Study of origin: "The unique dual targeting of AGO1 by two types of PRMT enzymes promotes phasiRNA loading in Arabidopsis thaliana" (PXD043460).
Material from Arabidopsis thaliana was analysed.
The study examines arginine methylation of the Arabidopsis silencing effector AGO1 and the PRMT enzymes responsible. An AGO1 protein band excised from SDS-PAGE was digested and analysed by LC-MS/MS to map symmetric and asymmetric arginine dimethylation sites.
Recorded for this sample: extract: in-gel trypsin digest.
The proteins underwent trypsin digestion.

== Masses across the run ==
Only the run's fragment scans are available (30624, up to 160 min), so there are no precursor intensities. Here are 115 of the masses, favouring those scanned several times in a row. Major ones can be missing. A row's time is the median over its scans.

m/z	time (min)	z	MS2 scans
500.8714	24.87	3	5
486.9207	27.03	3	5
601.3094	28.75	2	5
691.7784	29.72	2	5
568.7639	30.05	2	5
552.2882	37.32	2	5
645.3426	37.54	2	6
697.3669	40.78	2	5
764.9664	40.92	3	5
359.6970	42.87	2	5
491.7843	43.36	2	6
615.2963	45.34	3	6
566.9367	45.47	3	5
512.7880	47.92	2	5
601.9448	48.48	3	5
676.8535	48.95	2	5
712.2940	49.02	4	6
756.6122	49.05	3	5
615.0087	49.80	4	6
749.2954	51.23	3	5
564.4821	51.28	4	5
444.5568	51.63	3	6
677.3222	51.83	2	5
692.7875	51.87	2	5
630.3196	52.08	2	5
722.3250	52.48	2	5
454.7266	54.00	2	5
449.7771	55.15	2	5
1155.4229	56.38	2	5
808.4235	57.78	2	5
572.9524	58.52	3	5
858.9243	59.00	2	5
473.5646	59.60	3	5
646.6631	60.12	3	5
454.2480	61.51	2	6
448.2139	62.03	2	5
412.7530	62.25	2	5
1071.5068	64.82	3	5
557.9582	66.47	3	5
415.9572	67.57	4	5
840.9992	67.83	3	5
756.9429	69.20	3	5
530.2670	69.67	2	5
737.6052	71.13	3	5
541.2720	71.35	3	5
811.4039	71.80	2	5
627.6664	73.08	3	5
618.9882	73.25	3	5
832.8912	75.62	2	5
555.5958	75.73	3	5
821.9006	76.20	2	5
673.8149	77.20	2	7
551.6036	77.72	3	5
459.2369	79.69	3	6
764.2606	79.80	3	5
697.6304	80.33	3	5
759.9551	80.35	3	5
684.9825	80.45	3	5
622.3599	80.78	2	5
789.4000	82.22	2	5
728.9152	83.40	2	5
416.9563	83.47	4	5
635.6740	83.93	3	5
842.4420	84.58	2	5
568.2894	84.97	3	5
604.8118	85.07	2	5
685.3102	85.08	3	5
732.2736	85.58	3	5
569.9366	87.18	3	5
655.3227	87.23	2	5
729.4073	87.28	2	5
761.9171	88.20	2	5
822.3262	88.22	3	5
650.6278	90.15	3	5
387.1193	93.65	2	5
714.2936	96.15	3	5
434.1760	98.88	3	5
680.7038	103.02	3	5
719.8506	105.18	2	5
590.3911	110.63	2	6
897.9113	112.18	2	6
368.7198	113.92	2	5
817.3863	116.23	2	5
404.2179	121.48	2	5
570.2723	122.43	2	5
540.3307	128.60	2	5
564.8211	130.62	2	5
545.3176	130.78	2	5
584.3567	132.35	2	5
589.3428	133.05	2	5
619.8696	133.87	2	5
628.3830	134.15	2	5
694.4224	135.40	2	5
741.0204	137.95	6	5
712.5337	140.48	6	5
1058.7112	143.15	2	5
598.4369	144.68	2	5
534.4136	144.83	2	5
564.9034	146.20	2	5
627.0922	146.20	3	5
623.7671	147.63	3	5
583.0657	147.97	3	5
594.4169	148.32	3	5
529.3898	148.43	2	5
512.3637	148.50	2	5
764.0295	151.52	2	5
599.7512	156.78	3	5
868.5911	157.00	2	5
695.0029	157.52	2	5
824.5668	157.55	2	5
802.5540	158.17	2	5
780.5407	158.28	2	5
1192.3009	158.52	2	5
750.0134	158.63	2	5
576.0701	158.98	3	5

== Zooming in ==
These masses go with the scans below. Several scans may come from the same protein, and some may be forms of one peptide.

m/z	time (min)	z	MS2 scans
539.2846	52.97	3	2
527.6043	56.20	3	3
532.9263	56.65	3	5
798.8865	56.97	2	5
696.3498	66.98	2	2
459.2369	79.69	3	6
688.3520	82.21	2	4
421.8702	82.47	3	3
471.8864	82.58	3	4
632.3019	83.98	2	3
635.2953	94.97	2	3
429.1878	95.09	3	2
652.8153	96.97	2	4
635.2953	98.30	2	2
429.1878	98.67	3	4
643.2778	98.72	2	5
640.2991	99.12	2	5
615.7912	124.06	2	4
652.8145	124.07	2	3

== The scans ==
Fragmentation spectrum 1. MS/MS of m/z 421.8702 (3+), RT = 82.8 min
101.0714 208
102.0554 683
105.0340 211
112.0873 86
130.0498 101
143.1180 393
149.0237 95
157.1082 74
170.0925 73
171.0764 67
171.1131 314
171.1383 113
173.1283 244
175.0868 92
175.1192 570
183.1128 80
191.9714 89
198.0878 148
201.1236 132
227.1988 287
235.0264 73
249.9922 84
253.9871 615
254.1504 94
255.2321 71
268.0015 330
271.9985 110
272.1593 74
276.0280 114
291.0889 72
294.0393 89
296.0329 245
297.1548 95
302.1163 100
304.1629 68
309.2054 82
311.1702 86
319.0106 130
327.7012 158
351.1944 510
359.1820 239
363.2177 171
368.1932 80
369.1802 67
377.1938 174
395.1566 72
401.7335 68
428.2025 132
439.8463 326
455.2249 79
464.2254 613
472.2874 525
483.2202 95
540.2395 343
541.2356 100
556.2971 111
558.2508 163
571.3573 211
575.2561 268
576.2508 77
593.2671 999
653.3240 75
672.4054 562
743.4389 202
Top candidate: QSLGDGLESW[Oxidation]R 90%
Protein: Protein argonaute 1 (AGO1, O04379)
Labelled peaks: 175.12 y(1) | 377.19 y(2) | 464.23 y(3) | 593.27 y(4) | 558.25 b(6) | 157.11 y(1)-H2O | 359.18 y(2)-H2O | 575.26 y(4)-H2O | 198.09 b(2)-H2O | 311.17 b(3)-H2O | 368.19 b(4)-H2O | 369.18 b(4)-NH3 | 483.22 b(5)-H2O | 540.24 b(6)-H2O | 653.32 b(7)-H2O | 101.07 a(1) | 102.06 imm E | 112.09 imm R-NH3

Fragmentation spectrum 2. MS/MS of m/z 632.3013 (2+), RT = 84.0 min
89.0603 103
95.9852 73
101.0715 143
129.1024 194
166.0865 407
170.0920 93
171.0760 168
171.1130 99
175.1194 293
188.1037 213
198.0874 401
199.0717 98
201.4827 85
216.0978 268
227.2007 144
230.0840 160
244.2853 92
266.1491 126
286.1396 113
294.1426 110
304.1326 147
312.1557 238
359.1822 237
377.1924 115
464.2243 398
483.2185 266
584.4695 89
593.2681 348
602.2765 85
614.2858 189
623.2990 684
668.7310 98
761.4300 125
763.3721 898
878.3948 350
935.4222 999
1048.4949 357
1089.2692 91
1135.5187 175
The same neutral mass as scan 1, in a different charge state. Recurring here: scan 1's y(1), y(2), y(3) and y(4).
Top candidate: QSLGDGLESW[Oxidation]R 90%
Protein: Protein argonaute 1 (AGO1, O04379)
Labelled peaks: 175.12 y(1) | 377.19 y(2) | 464.22 y(3) | 593.27 y(4) | 763.37 y(6) | 878.39 y(7) | 935.42 y(8) | 1048.49 y(9) | 1135.52 y(10) | 216.10 b(2) | 359.18 y(2)-H2O | 198.09 b(2)-H2O | 199.07 b(2)-NH3 | 312.16 b(3)-NH3 | 483.22 b(5)-H2O | 101.07 a(1) | 188.10 a(2) | 623.30 precursor-H2O++ | 171.11 LG internal | 286.14 LGD internal

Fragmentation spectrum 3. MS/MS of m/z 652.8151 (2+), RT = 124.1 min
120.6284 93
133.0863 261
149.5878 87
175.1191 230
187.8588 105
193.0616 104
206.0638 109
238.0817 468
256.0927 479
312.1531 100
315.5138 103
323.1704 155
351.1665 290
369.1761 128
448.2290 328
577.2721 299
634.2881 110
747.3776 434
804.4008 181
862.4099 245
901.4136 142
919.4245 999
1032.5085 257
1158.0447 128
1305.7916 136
Top candidate: none found

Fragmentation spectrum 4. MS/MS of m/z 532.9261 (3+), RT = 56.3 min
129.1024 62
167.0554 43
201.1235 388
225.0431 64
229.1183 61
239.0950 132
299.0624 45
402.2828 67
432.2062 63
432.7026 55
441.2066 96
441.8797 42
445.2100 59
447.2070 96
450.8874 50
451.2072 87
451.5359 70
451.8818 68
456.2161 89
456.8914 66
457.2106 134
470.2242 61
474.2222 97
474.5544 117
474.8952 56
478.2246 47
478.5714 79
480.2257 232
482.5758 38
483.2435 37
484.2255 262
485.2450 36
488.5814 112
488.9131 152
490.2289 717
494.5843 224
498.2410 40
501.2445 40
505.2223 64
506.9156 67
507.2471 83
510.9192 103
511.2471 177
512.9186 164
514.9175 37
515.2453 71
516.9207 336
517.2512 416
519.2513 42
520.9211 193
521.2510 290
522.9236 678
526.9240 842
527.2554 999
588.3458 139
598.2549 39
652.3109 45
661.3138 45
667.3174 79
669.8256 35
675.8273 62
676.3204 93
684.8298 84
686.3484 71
Top candidate: unidentified

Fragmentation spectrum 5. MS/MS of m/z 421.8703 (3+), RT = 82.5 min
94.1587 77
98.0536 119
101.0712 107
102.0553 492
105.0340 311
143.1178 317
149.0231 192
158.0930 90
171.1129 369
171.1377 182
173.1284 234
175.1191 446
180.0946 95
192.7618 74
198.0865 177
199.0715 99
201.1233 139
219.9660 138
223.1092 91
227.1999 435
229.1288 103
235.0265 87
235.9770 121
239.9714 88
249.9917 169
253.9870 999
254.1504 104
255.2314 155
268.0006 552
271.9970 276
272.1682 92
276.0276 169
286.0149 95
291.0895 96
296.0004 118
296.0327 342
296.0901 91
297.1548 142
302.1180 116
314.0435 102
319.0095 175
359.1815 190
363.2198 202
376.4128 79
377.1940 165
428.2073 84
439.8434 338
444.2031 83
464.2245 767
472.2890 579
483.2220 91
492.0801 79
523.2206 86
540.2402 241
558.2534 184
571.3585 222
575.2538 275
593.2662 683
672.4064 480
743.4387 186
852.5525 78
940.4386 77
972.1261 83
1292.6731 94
The same precursor as scan 1 and at about the same time. Recurring here: that scan's b(6), y(1), y(2), y(3) and y(4).
Top candidate: QSLGDGLESW[Oxidation]R 90%
Protein: Protein argonaute 1 (AGO1, O04379)
Labelled peaks: 175.12 y(1) | 377.19 y(2) | 464.22 y(3) | 593.27 y(4) | 558.25 b(6) | 158.09 y(1)-NH3 | 359.18 y(2)-H2O | 575.25 y(4)-H2O | 198.09 b(2)-H2O | 199.07 b(2)-NH3 | 483.22 b(5)-H2O | 540.24 b(6)-H2O | 101.07 a(1) | 102.06 imm E

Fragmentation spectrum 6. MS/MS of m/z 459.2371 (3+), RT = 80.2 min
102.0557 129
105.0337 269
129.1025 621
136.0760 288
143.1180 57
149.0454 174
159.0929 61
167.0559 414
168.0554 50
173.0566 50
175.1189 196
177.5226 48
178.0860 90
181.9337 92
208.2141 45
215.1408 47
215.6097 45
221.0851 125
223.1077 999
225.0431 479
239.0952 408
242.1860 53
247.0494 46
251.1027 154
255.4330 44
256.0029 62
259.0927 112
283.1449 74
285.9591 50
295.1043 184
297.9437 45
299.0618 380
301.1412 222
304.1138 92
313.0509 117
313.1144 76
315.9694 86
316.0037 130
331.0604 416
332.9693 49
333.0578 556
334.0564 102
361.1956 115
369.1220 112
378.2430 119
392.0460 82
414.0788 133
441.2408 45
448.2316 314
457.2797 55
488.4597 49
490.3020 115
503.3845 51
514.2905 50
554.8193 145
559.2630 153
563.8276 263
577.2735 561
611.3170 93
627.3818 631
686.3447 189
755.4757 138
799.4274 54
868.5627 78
Top candidate: KQSLGDGLESWR 99%
Protein: Protein argonaute 1 (AGO1, O04379)
Labelled peaks: 175.12 y(1) | 361.20 y(2) | 448.23 y(3) | 577.27 y(4) | 457.28 b(4) | 514.29 b(5) | 686.34 b(7) | 799.43 b(8) | 215.61 y(3)-H2O++ | 559.26 y(4)-H2O | 611.32 b(6)-H2O | 102.06 imm E | 159.09 imm W

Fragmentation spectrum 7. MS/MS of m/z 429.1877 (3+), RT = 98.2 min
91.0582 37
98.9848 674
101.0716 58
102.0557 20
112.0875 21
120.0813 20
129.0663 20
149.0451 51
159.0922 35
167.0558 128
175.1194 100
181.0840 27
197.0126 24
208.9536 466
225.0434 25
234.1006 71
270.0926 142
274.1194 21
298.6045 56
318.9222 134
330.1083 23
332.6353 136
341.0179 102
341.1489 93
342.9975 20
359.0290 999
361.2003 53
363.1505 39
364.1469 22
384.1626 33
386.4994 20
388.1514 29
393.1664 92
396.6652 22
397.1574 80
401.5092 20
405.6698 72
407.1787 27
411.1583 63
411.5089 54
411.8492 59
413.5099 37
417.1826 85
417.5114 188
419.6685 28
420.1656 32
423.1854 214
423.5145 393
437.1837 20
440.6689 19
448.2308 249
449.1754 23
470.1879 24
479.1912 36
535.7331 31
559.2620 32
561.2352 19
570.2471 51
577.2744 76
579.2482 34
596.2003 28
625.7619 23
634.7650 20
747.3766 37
Against scan 6, this peptide measures about 90.15 Da lighter. The peaks in common include scan 6's y(1), y(2), y(3) and y(4). Shifted by that mass: that scan's b(7) to 596.20 (b(6) here).
Top candidate: QSLGDGLESWR and a calcium ion in place of two protons (+37.947 Da), position not fixed by the fragments 90%
Protein: Protein argonaute 1 (AGO1, O04379)
Labelled peaks: 175.12 y(1) | 361.20 y(2) | 448.23 y(3) | 577.27 y(4) | 747.38 y(6) | 479.19 y(8)++ | 535.73 y(9)++ | 579.25 y(10)++ | 386.50 y(10)+++ | 596.20 b(6) | 559.26 y(4)-H2O | 470.19 y(8)-H2O++ | 570.25 y(10)-H2O++ | 101.07 a(1) | 423.19 precursor-H2O+++ | 423.51 precursor-NH3+++ | 102.06 imm E | 112.09 imm R-NH3 | 159.09 imm W

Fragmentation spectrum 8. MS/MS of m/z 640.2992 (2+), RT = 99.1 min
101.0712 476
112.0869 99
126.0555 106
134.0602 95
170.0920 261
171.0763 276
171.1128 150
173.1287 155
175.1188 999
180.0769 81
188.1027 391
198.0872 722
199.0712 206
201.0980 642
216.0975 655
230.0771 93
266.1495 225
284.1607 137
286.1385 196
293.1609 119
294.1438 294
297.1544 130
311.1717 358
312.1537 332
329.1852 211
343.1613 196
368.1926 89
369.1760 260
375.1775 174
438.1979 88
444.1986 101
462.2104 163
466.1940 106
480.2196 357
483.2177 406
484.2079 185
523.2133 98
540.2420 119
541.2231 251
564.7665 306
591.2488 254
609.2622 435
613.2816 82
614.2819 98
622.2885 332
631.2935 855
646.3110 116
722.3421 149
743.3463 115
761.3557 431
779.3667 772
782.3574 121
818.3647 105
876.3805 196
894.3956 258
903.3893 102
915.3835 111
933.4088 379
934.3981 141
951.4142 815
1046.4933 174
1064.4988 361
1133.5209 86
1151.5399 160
Relative to scan 5, the neutral mass is about 15.99 Da heavier. The peaks in common include scan 5's y(1). Moved by the same mass: that scan's y(3) to 480.22, y(4) to 609.26.
Top candidate: QSLGDGLESW[Dioxidation]R 90%
Protein: Protein argonaute 1 (AGO1, O04379)
Labelled peaks: 175.12 y(1) | 480.22 y(3) | 609.26 y(4) | 722.34 y(5) | 779.37 y(6) | 894.40 y(7) | 951.41 y(8) | 1064.50 y(9) | 1151.54 y(10) | 216.10 b(2) | 329.19 b(3) | 375.18 y(2)-H2O | 462.21 y(3)-H2O | 591.25 y(4)-H2O | 761.36 y(6)-H2O | 876.38 y(7)-H2O | 933.41 y(8)-H2O | 1046.49 y(9)-H2O | 1133.52 y(10)-H2O | 198.09 b(2)-H2O | 199.07 b(2)-NH3 | 311.17 b(3)-H2O | 312.15 b(3)-NH3 | 368.19 b(4)-H2O | 369.18 b(4)-NH3 | 483.22 b(5)-H2O | 484.21 b(5)-NH3 | 540.24 b(6)-H2O | 541.22 b(6)-NH3 | 101.07 a(1) | 188.10 a(2) | 631.29 precursor-H2O++ | 171.11 LG internal | 230.08 GDG internal | 286.14 LGD internal | 343.16 LGDG internal | 112.09 imm R-NH3

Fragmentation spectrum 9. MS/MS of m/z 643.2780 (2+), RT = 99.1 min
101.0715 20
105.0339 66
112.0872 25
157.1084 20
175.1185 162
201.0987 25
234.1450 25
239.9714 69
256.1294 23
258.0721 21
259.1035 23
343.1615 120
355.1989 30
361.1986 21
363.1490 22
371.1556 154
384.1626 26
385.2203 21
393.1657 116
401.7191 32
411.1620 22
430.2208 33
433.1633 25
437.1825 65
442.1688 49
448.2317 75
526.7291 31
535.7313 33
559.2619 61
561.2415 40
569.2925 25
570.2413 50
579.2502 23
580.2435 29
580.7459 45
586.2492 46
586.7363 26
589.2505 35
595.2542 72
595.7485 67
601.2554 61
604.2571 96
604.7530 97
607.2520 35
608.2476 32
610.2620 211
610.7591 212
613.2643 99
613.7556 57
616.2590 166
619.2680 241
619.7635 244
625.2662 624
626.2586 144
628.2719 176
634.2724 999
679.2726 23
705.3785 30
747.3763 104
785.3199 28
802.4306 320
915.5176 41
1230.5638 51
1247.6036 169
The same neutral mass as scan 7, in a different charge state. The peaks in common include scan 7's y(1), y(2), y(3), y(6), y(9)++ and y(10)++.
Top candidate: QSLGDGLESWR + a calcium ion in place of two protons (+37.947 Da) (site open) 70%; else something else 30%
Protein: Protein argonaute 1 (AGO1, O04379), if the peptide is right
Labelled peaks: 175.12 y(1) | 361.20 y(2) | 448.23 y(3) | 747.38 y(6) | 535.73 y(9)++ | 579.25 y(10)++ | 157.11 y(1)-H2O | 430.22 y(3)-H2O | 559.26 y(4)-H2O | 442.17 y(7)-NH3++ | 526.73 y(9)-H2O++ | 570.24 y(10)-H2O++ | 101.07 a(1) | 634.27 precursor-H2O++ | 112.09 imm R-NH3

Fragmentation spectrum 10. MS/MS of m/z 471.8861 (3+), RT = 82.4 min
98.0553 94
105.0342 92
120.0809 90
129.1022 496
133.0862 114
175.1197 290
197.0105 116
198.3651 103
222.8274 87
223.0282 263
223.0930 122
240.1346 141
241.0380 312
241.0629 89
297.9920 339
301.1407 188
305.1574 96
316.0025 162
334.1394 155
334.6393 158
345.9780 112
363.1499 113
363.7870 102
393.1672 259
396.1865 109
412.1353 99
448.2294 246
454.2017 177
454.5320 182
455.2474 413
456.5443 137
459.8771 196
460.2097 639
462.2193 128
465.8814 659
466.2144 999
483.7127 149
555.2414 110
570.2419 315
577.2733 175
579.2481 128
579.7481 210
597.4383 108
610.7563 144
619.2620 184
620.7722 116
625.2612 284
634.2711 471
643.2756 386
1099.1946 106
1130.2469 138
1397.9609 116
Compared with scan 6, the neutral mass is about 37.95 Da heavier. Shared peaks include scan 6's y(1), y(3) and y(4).
Top candidate: KQSLGDGLESWR plus a calcium ion in place of two protons (+37.947 Da), site not determined 90%
Protein: Protein argonaute 1 (AGO1, O04379)
Labelled peaks: 175.12 y(1) | 448.23 y(3) | 577.27 y(4) | 579.25 y(10)++ | 643.28 y(11)++ | 334.14 b(6)++ | 483.71 b(9)++ | 570.24 y(10)-H2O++ | 634.27 y(11)-H2O++ | 240.13 b(2)-NH3 | 120.08 b(2)-H2O++ | 465.88 precursor-H2O+++ | 466.21 precursor-NH3+++

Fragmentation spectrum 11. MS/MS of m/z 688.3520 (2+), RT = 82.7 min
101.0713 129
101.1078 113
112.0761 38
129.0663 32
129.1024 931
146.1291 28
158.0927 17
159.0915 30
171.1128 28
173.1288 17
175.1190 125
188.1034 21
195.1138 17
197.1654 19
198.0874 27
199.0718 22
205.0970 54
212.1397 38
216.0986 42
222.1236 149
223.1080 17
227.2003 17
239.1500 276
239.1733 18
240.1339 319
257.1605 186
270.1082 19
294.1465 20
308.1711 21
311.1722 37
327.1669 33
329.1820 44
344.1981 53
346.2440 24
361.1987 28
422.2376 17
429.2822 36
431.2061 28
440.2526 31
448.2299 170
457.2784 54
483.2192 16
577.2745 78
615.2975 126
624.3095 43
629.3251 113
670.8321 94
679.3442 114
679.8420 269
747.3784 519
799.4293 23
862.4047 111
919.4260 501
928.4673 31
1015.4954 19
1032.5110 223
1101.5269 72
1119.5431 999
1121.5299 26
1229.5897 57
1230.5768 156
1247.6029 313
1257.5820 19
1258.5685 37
The same neutral mass as scan 6, in a different charge state, but 3 min later. Recurring here: that scan's b(4), b(8), y(1), y(2), y(3) and y(4).
Top candidate: KQSLGDGLESWR 99%
Protein: Protein argonaute 1 (AGO1, O04379)
Labelled peaks: 175.12 y(1) | 361.20 y(2) | 448.23 y(3) | 577.27 y(4) | 747.38 y(6) | 862.40 y(7) | 919.43 y(8) | 1032.51 y(9) | 1119.54 y(10) | 1247.60 y(11) | 624.31 y(11)++ | 257.16 b(2) | 457.28 b(4) | 629.33 b(6) | 799.43 b(8) | 928.47 b(9) | 158.09 y(1)-NH3 | 431.21 y(3)-NH3 | 1101.53 y(10)-H2O | 1229.59 y(11)-H2O | 1230.58 y(11)-NH3 | 615.30 y(11)-H2O++ | 239.15 b(2)-H2O | 240.13 b(2)-NH3 | 327.17 b(3)-NH3 | 440.25 b(4)-NH3 | 101.11 a(1) | 429.28 a(4) | 679.34 precursor-H2O++ | 679.84 precursor-NH3++ | 171.11 LG internal | 188.10 QS-CO internal | 198.09 QS-H2O internal | 216.10 QS internal | 311.17 QSL-H2O internal | 329.18 QSL internal | 101.07 imm Q | 159.09 imm W

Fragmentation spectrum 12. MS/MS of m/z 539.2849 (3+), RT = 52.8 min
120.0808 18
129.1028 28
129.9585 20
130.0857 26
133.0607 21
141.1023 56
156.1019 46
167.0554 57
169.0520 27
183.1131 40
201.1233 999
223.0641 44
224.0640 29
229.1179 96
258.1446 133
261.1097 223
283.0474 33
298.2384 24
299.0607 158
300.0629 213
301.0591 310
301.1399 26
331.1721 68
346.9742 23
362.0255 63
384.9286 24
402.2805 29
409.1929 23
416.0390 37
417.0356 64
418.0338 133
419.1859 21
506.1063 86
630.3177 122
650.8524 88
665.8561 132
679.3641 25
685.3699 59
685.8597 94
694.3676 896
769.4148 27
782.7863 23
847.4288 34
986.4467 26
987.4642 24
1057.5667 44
Top candidate: DISSRPLSD[Carbamidomethyl]ADRVK 20%; else DISSRPLSDAD[Carbamidomethyl]RVK 20%; else something else 60%
Protein: Protein argonaute 1 (AGO1, O04379), if the peptide is right
Labelled peaks for the first candidate: 402.28 y(3) | 847.43 y(7) | 1057.57 y(9) | 650.85 y(11)++ | 694.37 y(12)++ | 229.12 b(2) | 769.41 b(7) | 129.10 y(1)-H2O | 130.09 y(1)-NH3 | 685.37 y(12)-H2O++ | 685.86 y(12)-NH3++ | 201.12 a(2) | 331.17 SSR internal

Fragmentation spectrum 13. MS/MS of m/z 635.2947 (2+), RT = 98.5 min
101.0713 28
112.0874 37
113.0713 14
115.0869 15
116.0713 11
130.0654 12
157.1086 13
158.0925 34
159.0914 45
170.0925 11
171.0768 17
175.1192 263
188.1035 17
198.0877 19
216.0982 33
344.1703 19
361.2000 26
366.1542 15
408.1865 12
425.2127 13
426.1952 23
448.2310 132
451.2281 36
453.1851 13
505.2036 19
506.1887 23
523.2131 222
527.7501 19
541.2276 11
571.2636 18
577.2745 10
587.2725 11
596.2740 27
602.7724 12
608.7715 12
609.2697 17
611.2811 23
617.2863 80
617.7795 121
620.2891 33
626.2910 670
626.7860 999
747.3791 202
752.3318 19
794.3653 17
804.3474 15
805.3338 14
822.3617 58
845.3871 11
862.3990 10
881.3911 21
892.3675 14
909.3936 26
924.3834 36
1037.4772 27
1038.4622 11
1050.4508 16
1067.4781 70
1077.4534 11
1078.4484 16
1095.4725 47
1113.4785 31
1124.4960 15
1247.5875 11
Top candidate: no reliable match

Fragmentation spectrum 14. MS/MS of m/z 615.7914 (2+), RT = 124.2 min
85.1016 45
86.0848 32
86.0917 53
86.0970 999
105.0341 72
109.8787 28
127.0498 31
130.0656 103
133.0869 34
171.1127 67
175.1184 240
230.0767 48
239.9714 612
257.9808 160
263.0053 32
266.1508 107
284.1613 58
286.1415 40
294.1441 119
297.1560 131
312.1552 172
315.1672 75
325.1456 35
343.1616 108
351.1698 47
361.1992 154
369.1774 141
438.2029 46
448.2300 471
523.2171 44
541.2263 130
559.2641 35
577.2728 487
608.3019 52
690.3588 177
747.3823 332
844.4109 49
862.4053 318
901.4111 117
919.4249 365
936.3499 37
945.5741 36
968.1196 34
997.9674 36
Compared with scan 7, this peptide measures about 54.97 Da lighter. The peaks in common include scan 7's y(1), y(2), y(3), y(4) and y(6). Shifted by that mass: that scan's b(6) to 541.23.
Top candidate: [Gln->pyro-Glu]-QSLGDGLESWR 99%
Protein: Protein argonaute 1 (AGO1, O04379)
Labelled peaks: 175.12 y(1) | 361.20 y(2) | 448.23 y(3) | 577.27 y(4) | 690.36 y(5) | 747.38 y(6) | 862.41 y(7) | 919.42 y(8) | 312.16 b(3) | 369.18 b(4) | 541.23 b(6) | 559.26 y(4)-H2O | 901.41 y(8)-H2O | 294.14 b(3)-H2O | 351.17 b(4)-H2O | 523.22 b(6)-H2O | 284.16 a(3) | 171.11 LG internal | 230.08 GDG internal | 286.14 LGD internal | 343.16 LGDG internal | 86.10 imm L/I

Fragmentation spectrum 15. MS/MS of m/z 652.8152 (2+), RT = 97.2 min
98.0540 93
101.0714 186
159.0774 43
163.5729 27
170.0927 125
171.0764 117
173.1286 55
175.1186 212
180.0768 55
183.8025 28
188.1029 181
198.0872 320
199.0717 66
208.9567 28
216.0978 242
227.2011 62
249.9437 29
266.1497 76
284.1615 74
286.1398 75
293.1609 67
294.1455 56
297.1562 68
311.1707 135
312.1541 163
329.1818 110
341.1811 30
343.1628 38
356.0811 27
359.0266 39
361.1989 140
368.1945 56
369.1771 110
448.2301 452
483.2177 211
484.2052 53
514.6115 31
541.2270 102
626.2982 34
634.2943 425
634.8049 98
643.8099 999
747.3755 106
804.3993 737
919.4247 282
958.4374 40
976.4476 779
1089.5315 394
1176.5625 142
Compared with scan 7, the neutral mass is about 19.07 Da heavier. Recurring here: scan 7's y(1), y(2) and y(3).
Top candidate: QSLGDGLE[Carbamidomethyl]SWR 90%
Protein: Protein argonaute 1 (AGO1, O04379)
Labelled peaks: 175.12 y(1) | 361.20 y(2) | 448.23 y(3) | 634.29 y(4) | 747.38 y(5) | 804.40 y(6) | 919.42 y(7) | 976.45 y(8) | 1089.53 y(9) | 1176.56 y(10) | 216.10 b(2) | 329.18 b(3) | 958.44 y(8)-H2O | 198.09 b(2)-H2O | 199.07 b(2)-NH3 | 311.17 b(3)-H2O | 312.15 b(3)-NH3 | 368.19 b(4)-H2O | 369.18 b(4)-NH3 | 483.22 b(5)-H2O | 484.21 b(5)-NH3 | 541.23 b(6)-NH3 | 101.07 a(1) | 188.10 a(2) | 643.81 precursor-H2O++ | 286.14 LGD internal | 343.16 LGDG internal

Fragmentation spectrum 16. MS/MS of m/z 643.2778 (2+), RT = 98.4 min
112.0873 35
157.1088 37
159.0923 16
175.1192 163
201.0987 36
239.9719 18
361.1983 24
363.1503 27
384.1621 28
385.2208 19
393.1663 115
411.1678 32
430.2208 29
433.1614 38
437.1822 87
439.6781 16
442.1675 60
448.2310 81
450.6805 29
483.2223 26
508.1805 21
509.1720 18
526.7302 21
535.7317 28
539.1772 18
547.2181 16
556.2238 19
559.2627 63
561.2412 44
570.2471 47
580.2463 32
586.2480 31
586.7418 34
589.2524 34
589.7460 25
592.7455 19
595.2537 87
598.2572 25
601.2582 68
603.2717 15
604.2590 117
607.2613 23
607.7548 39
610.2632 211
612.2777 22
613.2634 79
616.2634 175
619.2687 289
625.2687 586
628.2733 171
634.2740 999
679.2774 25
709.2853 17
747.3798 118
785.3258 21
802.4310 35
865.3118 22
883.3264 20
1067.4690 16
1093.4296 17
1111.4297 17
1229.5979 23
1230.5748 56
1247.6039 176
Same neutral mass as scan 7, in a different charge state and at about the same time. Recurring here: that scan's y(1), y(2), y(3), y(6) and y(9)++.
Top candidate: QSLGDGLESWR + a calcium ion in place of two protons (+37.947 Da) (site open) 90%
Protein: Protein argonaute 1 (AGO1, O04379)
Labelled peaks: 175.12 y(1) | 361.20 y(2) | 448.23 y(3) | 747.38 y(6) | 450.68 y(7)++ | 535.73 y(9)++ | 539.18 b(5) | 709.29 b(7) | 1111.43 b(10) | 157.11 y(1)-H2O | 430.22 y(3)-H2O | 559.26 y(4)-H2O | 883.33 y(7)-NH3 | 442.17 y(7)-NH3++ | 526.73 y(9)-H2O++ | 570.25 y(10)-H2O++ | 1093.43 b(10)-H2O | 634.27 precursor-H2O++ | 112.09 imm R-NH3 | 159.09 imm W

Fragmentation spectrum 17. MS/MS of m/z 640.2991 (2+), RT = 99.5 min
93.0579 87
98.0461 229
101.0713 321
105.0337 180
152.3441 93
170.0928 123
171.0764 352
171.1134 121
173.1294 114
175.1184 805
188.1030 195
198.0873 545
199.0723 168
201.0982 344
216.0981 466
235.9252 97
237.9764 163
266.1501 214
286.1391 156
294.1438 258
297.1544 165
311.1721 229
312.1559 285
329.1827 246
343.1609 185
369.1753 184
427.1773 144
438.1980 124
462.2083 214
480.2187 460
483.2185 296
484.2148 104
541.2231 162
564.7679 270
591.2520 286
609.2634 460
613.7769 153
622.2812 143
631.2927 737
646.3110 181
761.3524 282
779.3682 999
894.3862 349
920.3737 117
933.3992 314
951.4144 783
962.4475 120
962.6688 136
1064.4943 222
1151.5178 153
The same precursor as scan 8 and at about the same time. The peaks in common include that scan's y(1), y(3), y(4), y(6), y(7), y(8), y(9) and y(10).
Top candidate: QSLGDGLESW[Dioxidation]R 90%
Protein: Protein argonaute 1 (AGO1, O04379)
Labelled peaks: 175.12 y(1) | 480.22 y(3) | 609.26 y(4) | 779.37 y(6) | 894.39 y(7) | 951.41 y(8) | 1064.49 y(9) | 1151.52 y(10) | 216.10 b(2) | 329.18 b(3) | 462.21 y(3)-H2O | 591.25 y(4)-H2O | 761.35 y(6)-H2O | 933.40 y(8)-H2O | 198.09 b(2)-H2O | 199.07 b(2)-NH3 | 311.17 b(3)-H2O | 312.16 b(3)-NH3 | 369.18 b(4)-NH3 | 483.22 b(5)-H2O | 541.22 b(6)-NH3 | 101.07 a(1) | 188.10 a(2) | 631.29 precursor-H2O++ | 171.11 LG internal | 286.14 LGD internal | 343.16 LGDG internal

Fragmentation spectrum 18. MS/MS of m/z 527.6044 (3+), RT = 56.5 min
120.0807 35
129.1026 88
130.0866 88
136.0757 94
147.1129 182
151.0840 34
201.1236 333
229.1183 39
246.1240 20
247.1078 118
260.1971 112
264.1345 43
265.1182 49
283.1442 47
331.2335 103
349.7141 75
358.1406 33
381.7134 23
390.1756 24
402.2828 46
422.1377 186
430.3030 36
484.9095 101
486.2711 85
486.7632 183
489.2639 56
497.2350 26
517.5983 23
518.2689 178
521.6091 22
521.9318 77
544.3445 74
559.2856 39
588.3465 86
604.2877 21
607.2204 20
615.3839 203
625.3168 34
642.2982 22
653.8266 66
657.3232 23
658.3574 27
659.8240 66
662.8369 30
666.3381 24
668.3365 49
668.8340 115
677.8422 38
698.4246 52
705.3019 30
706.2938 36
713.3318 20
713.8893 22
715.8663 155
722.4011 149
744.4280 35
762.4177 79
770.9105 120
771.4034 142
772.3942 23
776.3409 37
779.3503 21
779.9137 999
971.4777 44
Top candidate: DISSRPLSDADRVK with a sodium ion in place of a proton (+21.982 Da) (unlocalised) 40%; else something else 60%
Protein: Protein argonaute 1 (AGO1, O04379), if the peptide is right
Labelled peaks: 147.11 y(1) | 402.28 y(3) | 588.35 y(5) | 489.26 y(13)+++ | 229.12 b(2) | 559.29 b(5) | 497.24 b(9)++ | 129.10 y(1)-H2O | 130.09 y(1)-NH3 | 668.34 y(12)-NH3++ | 201.12 a(2) | 521.93 precursor-NH3+++

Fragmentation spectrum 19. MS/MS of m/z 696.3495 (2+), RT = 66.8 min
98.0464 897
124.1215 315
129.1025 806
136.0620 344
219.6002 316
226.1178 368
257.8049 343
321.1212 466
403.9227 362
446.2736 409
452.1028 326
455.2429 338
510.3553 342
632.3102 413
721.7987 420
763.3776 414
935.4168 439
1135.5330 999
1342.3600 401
Top candidate: KQSLGDGLESW[Oxidation]R 35%; else something else 65%
Protein: Protein argonaute 1 (AGO1, O04379), if the peptide is right
Labelled peaks: 763.38 y(6) | 935.42 y(8) | 1135.53 y(10) | 632.31 y(11)++

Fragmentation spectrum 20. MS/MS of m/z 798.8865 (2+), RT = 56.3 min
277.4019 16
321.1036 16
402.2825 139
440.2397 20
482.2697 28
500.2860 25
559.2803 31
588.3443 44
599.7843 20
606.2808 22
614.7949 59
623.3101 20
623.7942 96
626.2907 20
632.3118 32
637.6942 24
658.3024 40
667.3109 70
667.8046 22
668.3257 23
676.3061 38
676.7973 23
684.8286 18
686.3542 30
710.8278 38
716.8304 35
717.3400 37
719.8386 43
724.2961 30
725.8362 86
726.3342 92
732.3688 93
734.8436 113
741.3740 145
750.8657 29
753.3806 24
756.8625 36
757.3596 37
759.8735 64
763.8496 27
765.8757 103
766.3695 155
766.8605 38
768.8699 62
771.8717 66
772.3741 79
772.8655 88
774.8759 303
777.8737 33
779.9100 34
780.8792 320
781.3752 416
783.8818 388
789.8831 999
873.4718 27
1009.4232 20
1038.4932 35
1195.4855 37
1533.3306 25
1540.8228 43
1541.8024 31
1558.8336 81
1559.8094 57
Top candidate: DISSRPLSDADRVK plus a calcium ion in place of two protons (+37.947 Da), site not determined 90%
Protein: Protein argonaute 1 (AGO1, O04379)
Labelled peaks: 402.28 y(3) | 588.34 y(5) | 1038.49 y(9) | 684.83 y(12)++ | 741.37 y(13)++ | 559.28 b(5) | 1009.42 b(9) | 1195.49 b(11) | 676.31 b(12)++ | 725.84 b(13)++ | 500.29 y(4)-NH3 | 724.30 y(6)-NH3 | 632.31 y(11)-H2O++ | 732.37 y(13)-H2O++ | 716.83 b(13)-H2O++ | 789.88 precursor-H2O++ | 726.33 b(13)++ 13C

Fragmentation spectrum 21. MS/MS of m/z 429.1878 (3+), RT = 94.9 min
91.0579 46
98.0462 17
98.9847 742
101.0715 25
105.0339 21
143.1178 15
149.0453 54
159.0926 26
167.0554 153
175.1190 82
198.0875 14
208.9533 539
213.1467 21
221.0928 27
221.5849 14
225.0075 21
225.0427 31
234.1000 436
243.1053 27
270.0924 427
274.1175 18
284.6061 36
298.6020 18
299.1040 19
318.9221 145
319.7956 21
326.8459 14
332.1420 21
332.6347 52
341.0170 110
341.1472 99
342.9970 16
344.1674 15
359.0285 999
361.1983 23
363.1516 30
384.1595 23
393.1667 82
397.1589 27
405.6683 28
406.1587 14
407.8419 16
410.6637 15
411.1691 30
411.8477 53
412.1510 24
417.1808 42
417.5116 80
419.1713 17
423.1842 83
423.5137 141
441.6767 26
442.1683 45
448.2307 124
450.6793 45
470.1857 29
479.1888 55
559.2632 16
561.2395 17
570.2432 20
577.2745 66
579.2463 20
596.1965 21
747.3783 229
Same precursor as scan 7, but 3 min earlier. Recurring here: that scan's b(6), y(1), y(2), y(3), y(4), y(6), y(8)++ and y(10)++.
Top candidate: QSLGDGLESWR plus a calcium ion in place of two protons (+37.947 Da), site not determined 90%
Protein: Protein argonaute 1 (AGO1, O04379)
Labelled peaks: 175.12 y(1) | 361.20 y(2) | 448.23 y(3) | 577.27 y(4) | 747.38 y(6) | 450.68 y(7)++ | 479.19 y(8)++ | 319.80 y(8)+++ | 579.25 y(10)++ | 596.20 b(6) | 559.26 y(4)-H2O | 441.68 y(7)-H2O++ | 442.17 y(7)-NH3++ | 470.19 y(8)-H2O++ | 570.24 y(10)-H2O++ | 198.09 b(2)-H2O | 101.07 a(1) | 423.18 precursor-H2O+++ | 423.51 precursor-NH3+++ | 159.09 imm W

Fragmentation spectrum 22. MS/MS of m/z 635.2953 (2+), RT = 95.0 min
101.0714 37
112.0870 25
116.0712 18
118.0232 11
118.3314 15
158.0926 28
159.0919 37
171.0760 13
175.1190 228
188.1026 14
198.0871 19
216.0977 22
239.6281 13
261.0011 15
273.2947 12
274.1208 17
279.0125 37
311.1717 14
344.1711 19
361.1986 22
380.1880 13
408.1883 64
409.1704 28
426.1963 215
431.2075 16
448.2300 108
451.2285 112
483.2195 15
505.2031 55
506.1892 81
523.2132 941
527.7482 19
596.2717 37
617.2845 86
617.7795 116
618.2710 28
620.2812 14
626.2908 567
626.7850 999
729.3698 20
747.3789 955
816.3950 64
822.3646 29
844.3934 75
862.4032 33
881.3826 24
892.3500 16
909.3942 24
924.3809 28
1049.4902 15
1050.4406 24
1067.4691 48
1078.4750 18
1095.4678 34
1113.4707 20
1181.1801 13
Top candidate: no reliable match

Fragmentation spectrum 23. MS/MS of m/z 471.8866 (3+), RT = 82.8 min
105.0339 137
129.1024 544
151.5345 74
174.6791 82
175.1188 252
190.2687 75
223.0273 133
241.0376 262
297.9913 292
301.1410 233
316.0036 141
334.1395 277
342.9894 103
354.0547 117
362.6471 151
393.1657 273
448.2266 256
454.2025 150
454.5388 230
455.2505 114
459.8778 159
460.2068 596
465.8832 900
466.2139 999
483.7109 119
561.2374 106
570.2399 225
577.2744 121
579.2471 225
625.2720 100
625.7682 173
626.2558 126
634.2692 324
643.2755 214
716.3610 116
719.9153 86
Same precursor as scan 10 and at about the same time. Recurring here: that scan's b(6)++, b(9)++, y(1), y(3), y(4), y(10)++ and y(11)++.
Top candidate: KQSLGDGLESWR with a calcium ion in place of two protons (+37.947 Da) (unlocalised) 90%
Protein: Protein argonaute 1 (AGO1, O04379)
Labelled peaks: 175.12 y(1) | 448.23 y(3) | 577.27 y(4) | 579.25 y(10)++ | 643.28 y(11)++ | 334.14 b(6)++ | 362.65 b(7)++ | 483.71 b(9)++ | 570.24 y(10)-H2O++ | 634.27 y(11)-H2O++ | 465.88 precursor-H2O+++ | 466.21 precursor-NH3+++

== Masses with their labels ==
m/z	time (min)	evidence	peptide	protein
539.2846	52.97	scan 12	DISSRPLSD[Carbamidomethyl]ADRVK (only a guess)	AGO1, if the peptide is right
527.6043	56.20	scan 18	DISSRPLSDADRVK + a sodium ion in place of a proton (+21.982 Da) (site open) (only a guess)	AGO1, if the peptide is right
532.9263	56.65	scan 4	no label	-
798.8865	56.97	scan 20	DISSRPLSDADRVK, carrying a calcium ion in place of two protons (+37.947 Da) at an undetermined site	AGO1
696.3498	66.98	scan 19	KQSLGDGLESW[Oxidation]R (only a guess)	AGO1, if the peptide is right
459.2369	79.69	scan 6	KQSLGDGLESWR	AGO1
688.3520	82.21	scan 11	KQSLGDGLESWR	AGO1
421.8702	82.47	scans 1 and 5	QSLGDGLESW[Oxidation]R	AGO1
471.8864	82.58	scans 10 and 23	KQSLGDGLESWR plus a calcium ion in place of two protons (+37.947 Da), site not determined	AGO1
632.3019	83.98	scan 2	QSLGDGLESW[Oxidation]R	AGO1
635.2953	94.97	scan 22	no label	-
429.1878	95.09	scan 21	QSLGDGLESWR with a calcium ion in place of two protons (+37.947 Da) (unlocalised)	AGO1
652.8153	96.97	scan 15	QSLGDGLE[Carbamidomethyl]SWR	AGO1
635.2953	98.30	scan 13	no label	-
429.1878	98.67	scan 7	QSLGDGLESWR + a calcium ion in place of two protons (+37.947 Da) (site open)	AGO1
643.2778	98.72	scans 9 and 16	QSLGDGLESWR and a calcium ion in place of two protons (+37.947 Da), position not fixed by the fragments	AGO1
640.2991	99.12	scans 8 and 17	QSLGDGLESW[Dioxidation]R	AGO1
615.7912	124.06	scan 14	[Gln->pyro-Glu]-QSLGDGLESWR	AGO1
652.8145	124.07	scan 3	no label	-

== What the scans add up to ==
- Scans 1, 2, 5, 6, 7, 8, 10, 11, 14, 15, 16, 17, 20, 21 and 23: 3 peptides of Protein argonaute 1 (AGO1, O04379). These scans cover residues 348-359 and 400-413 of its 1048 residues. Scans 9, 12, 18 and 19 may belong here too.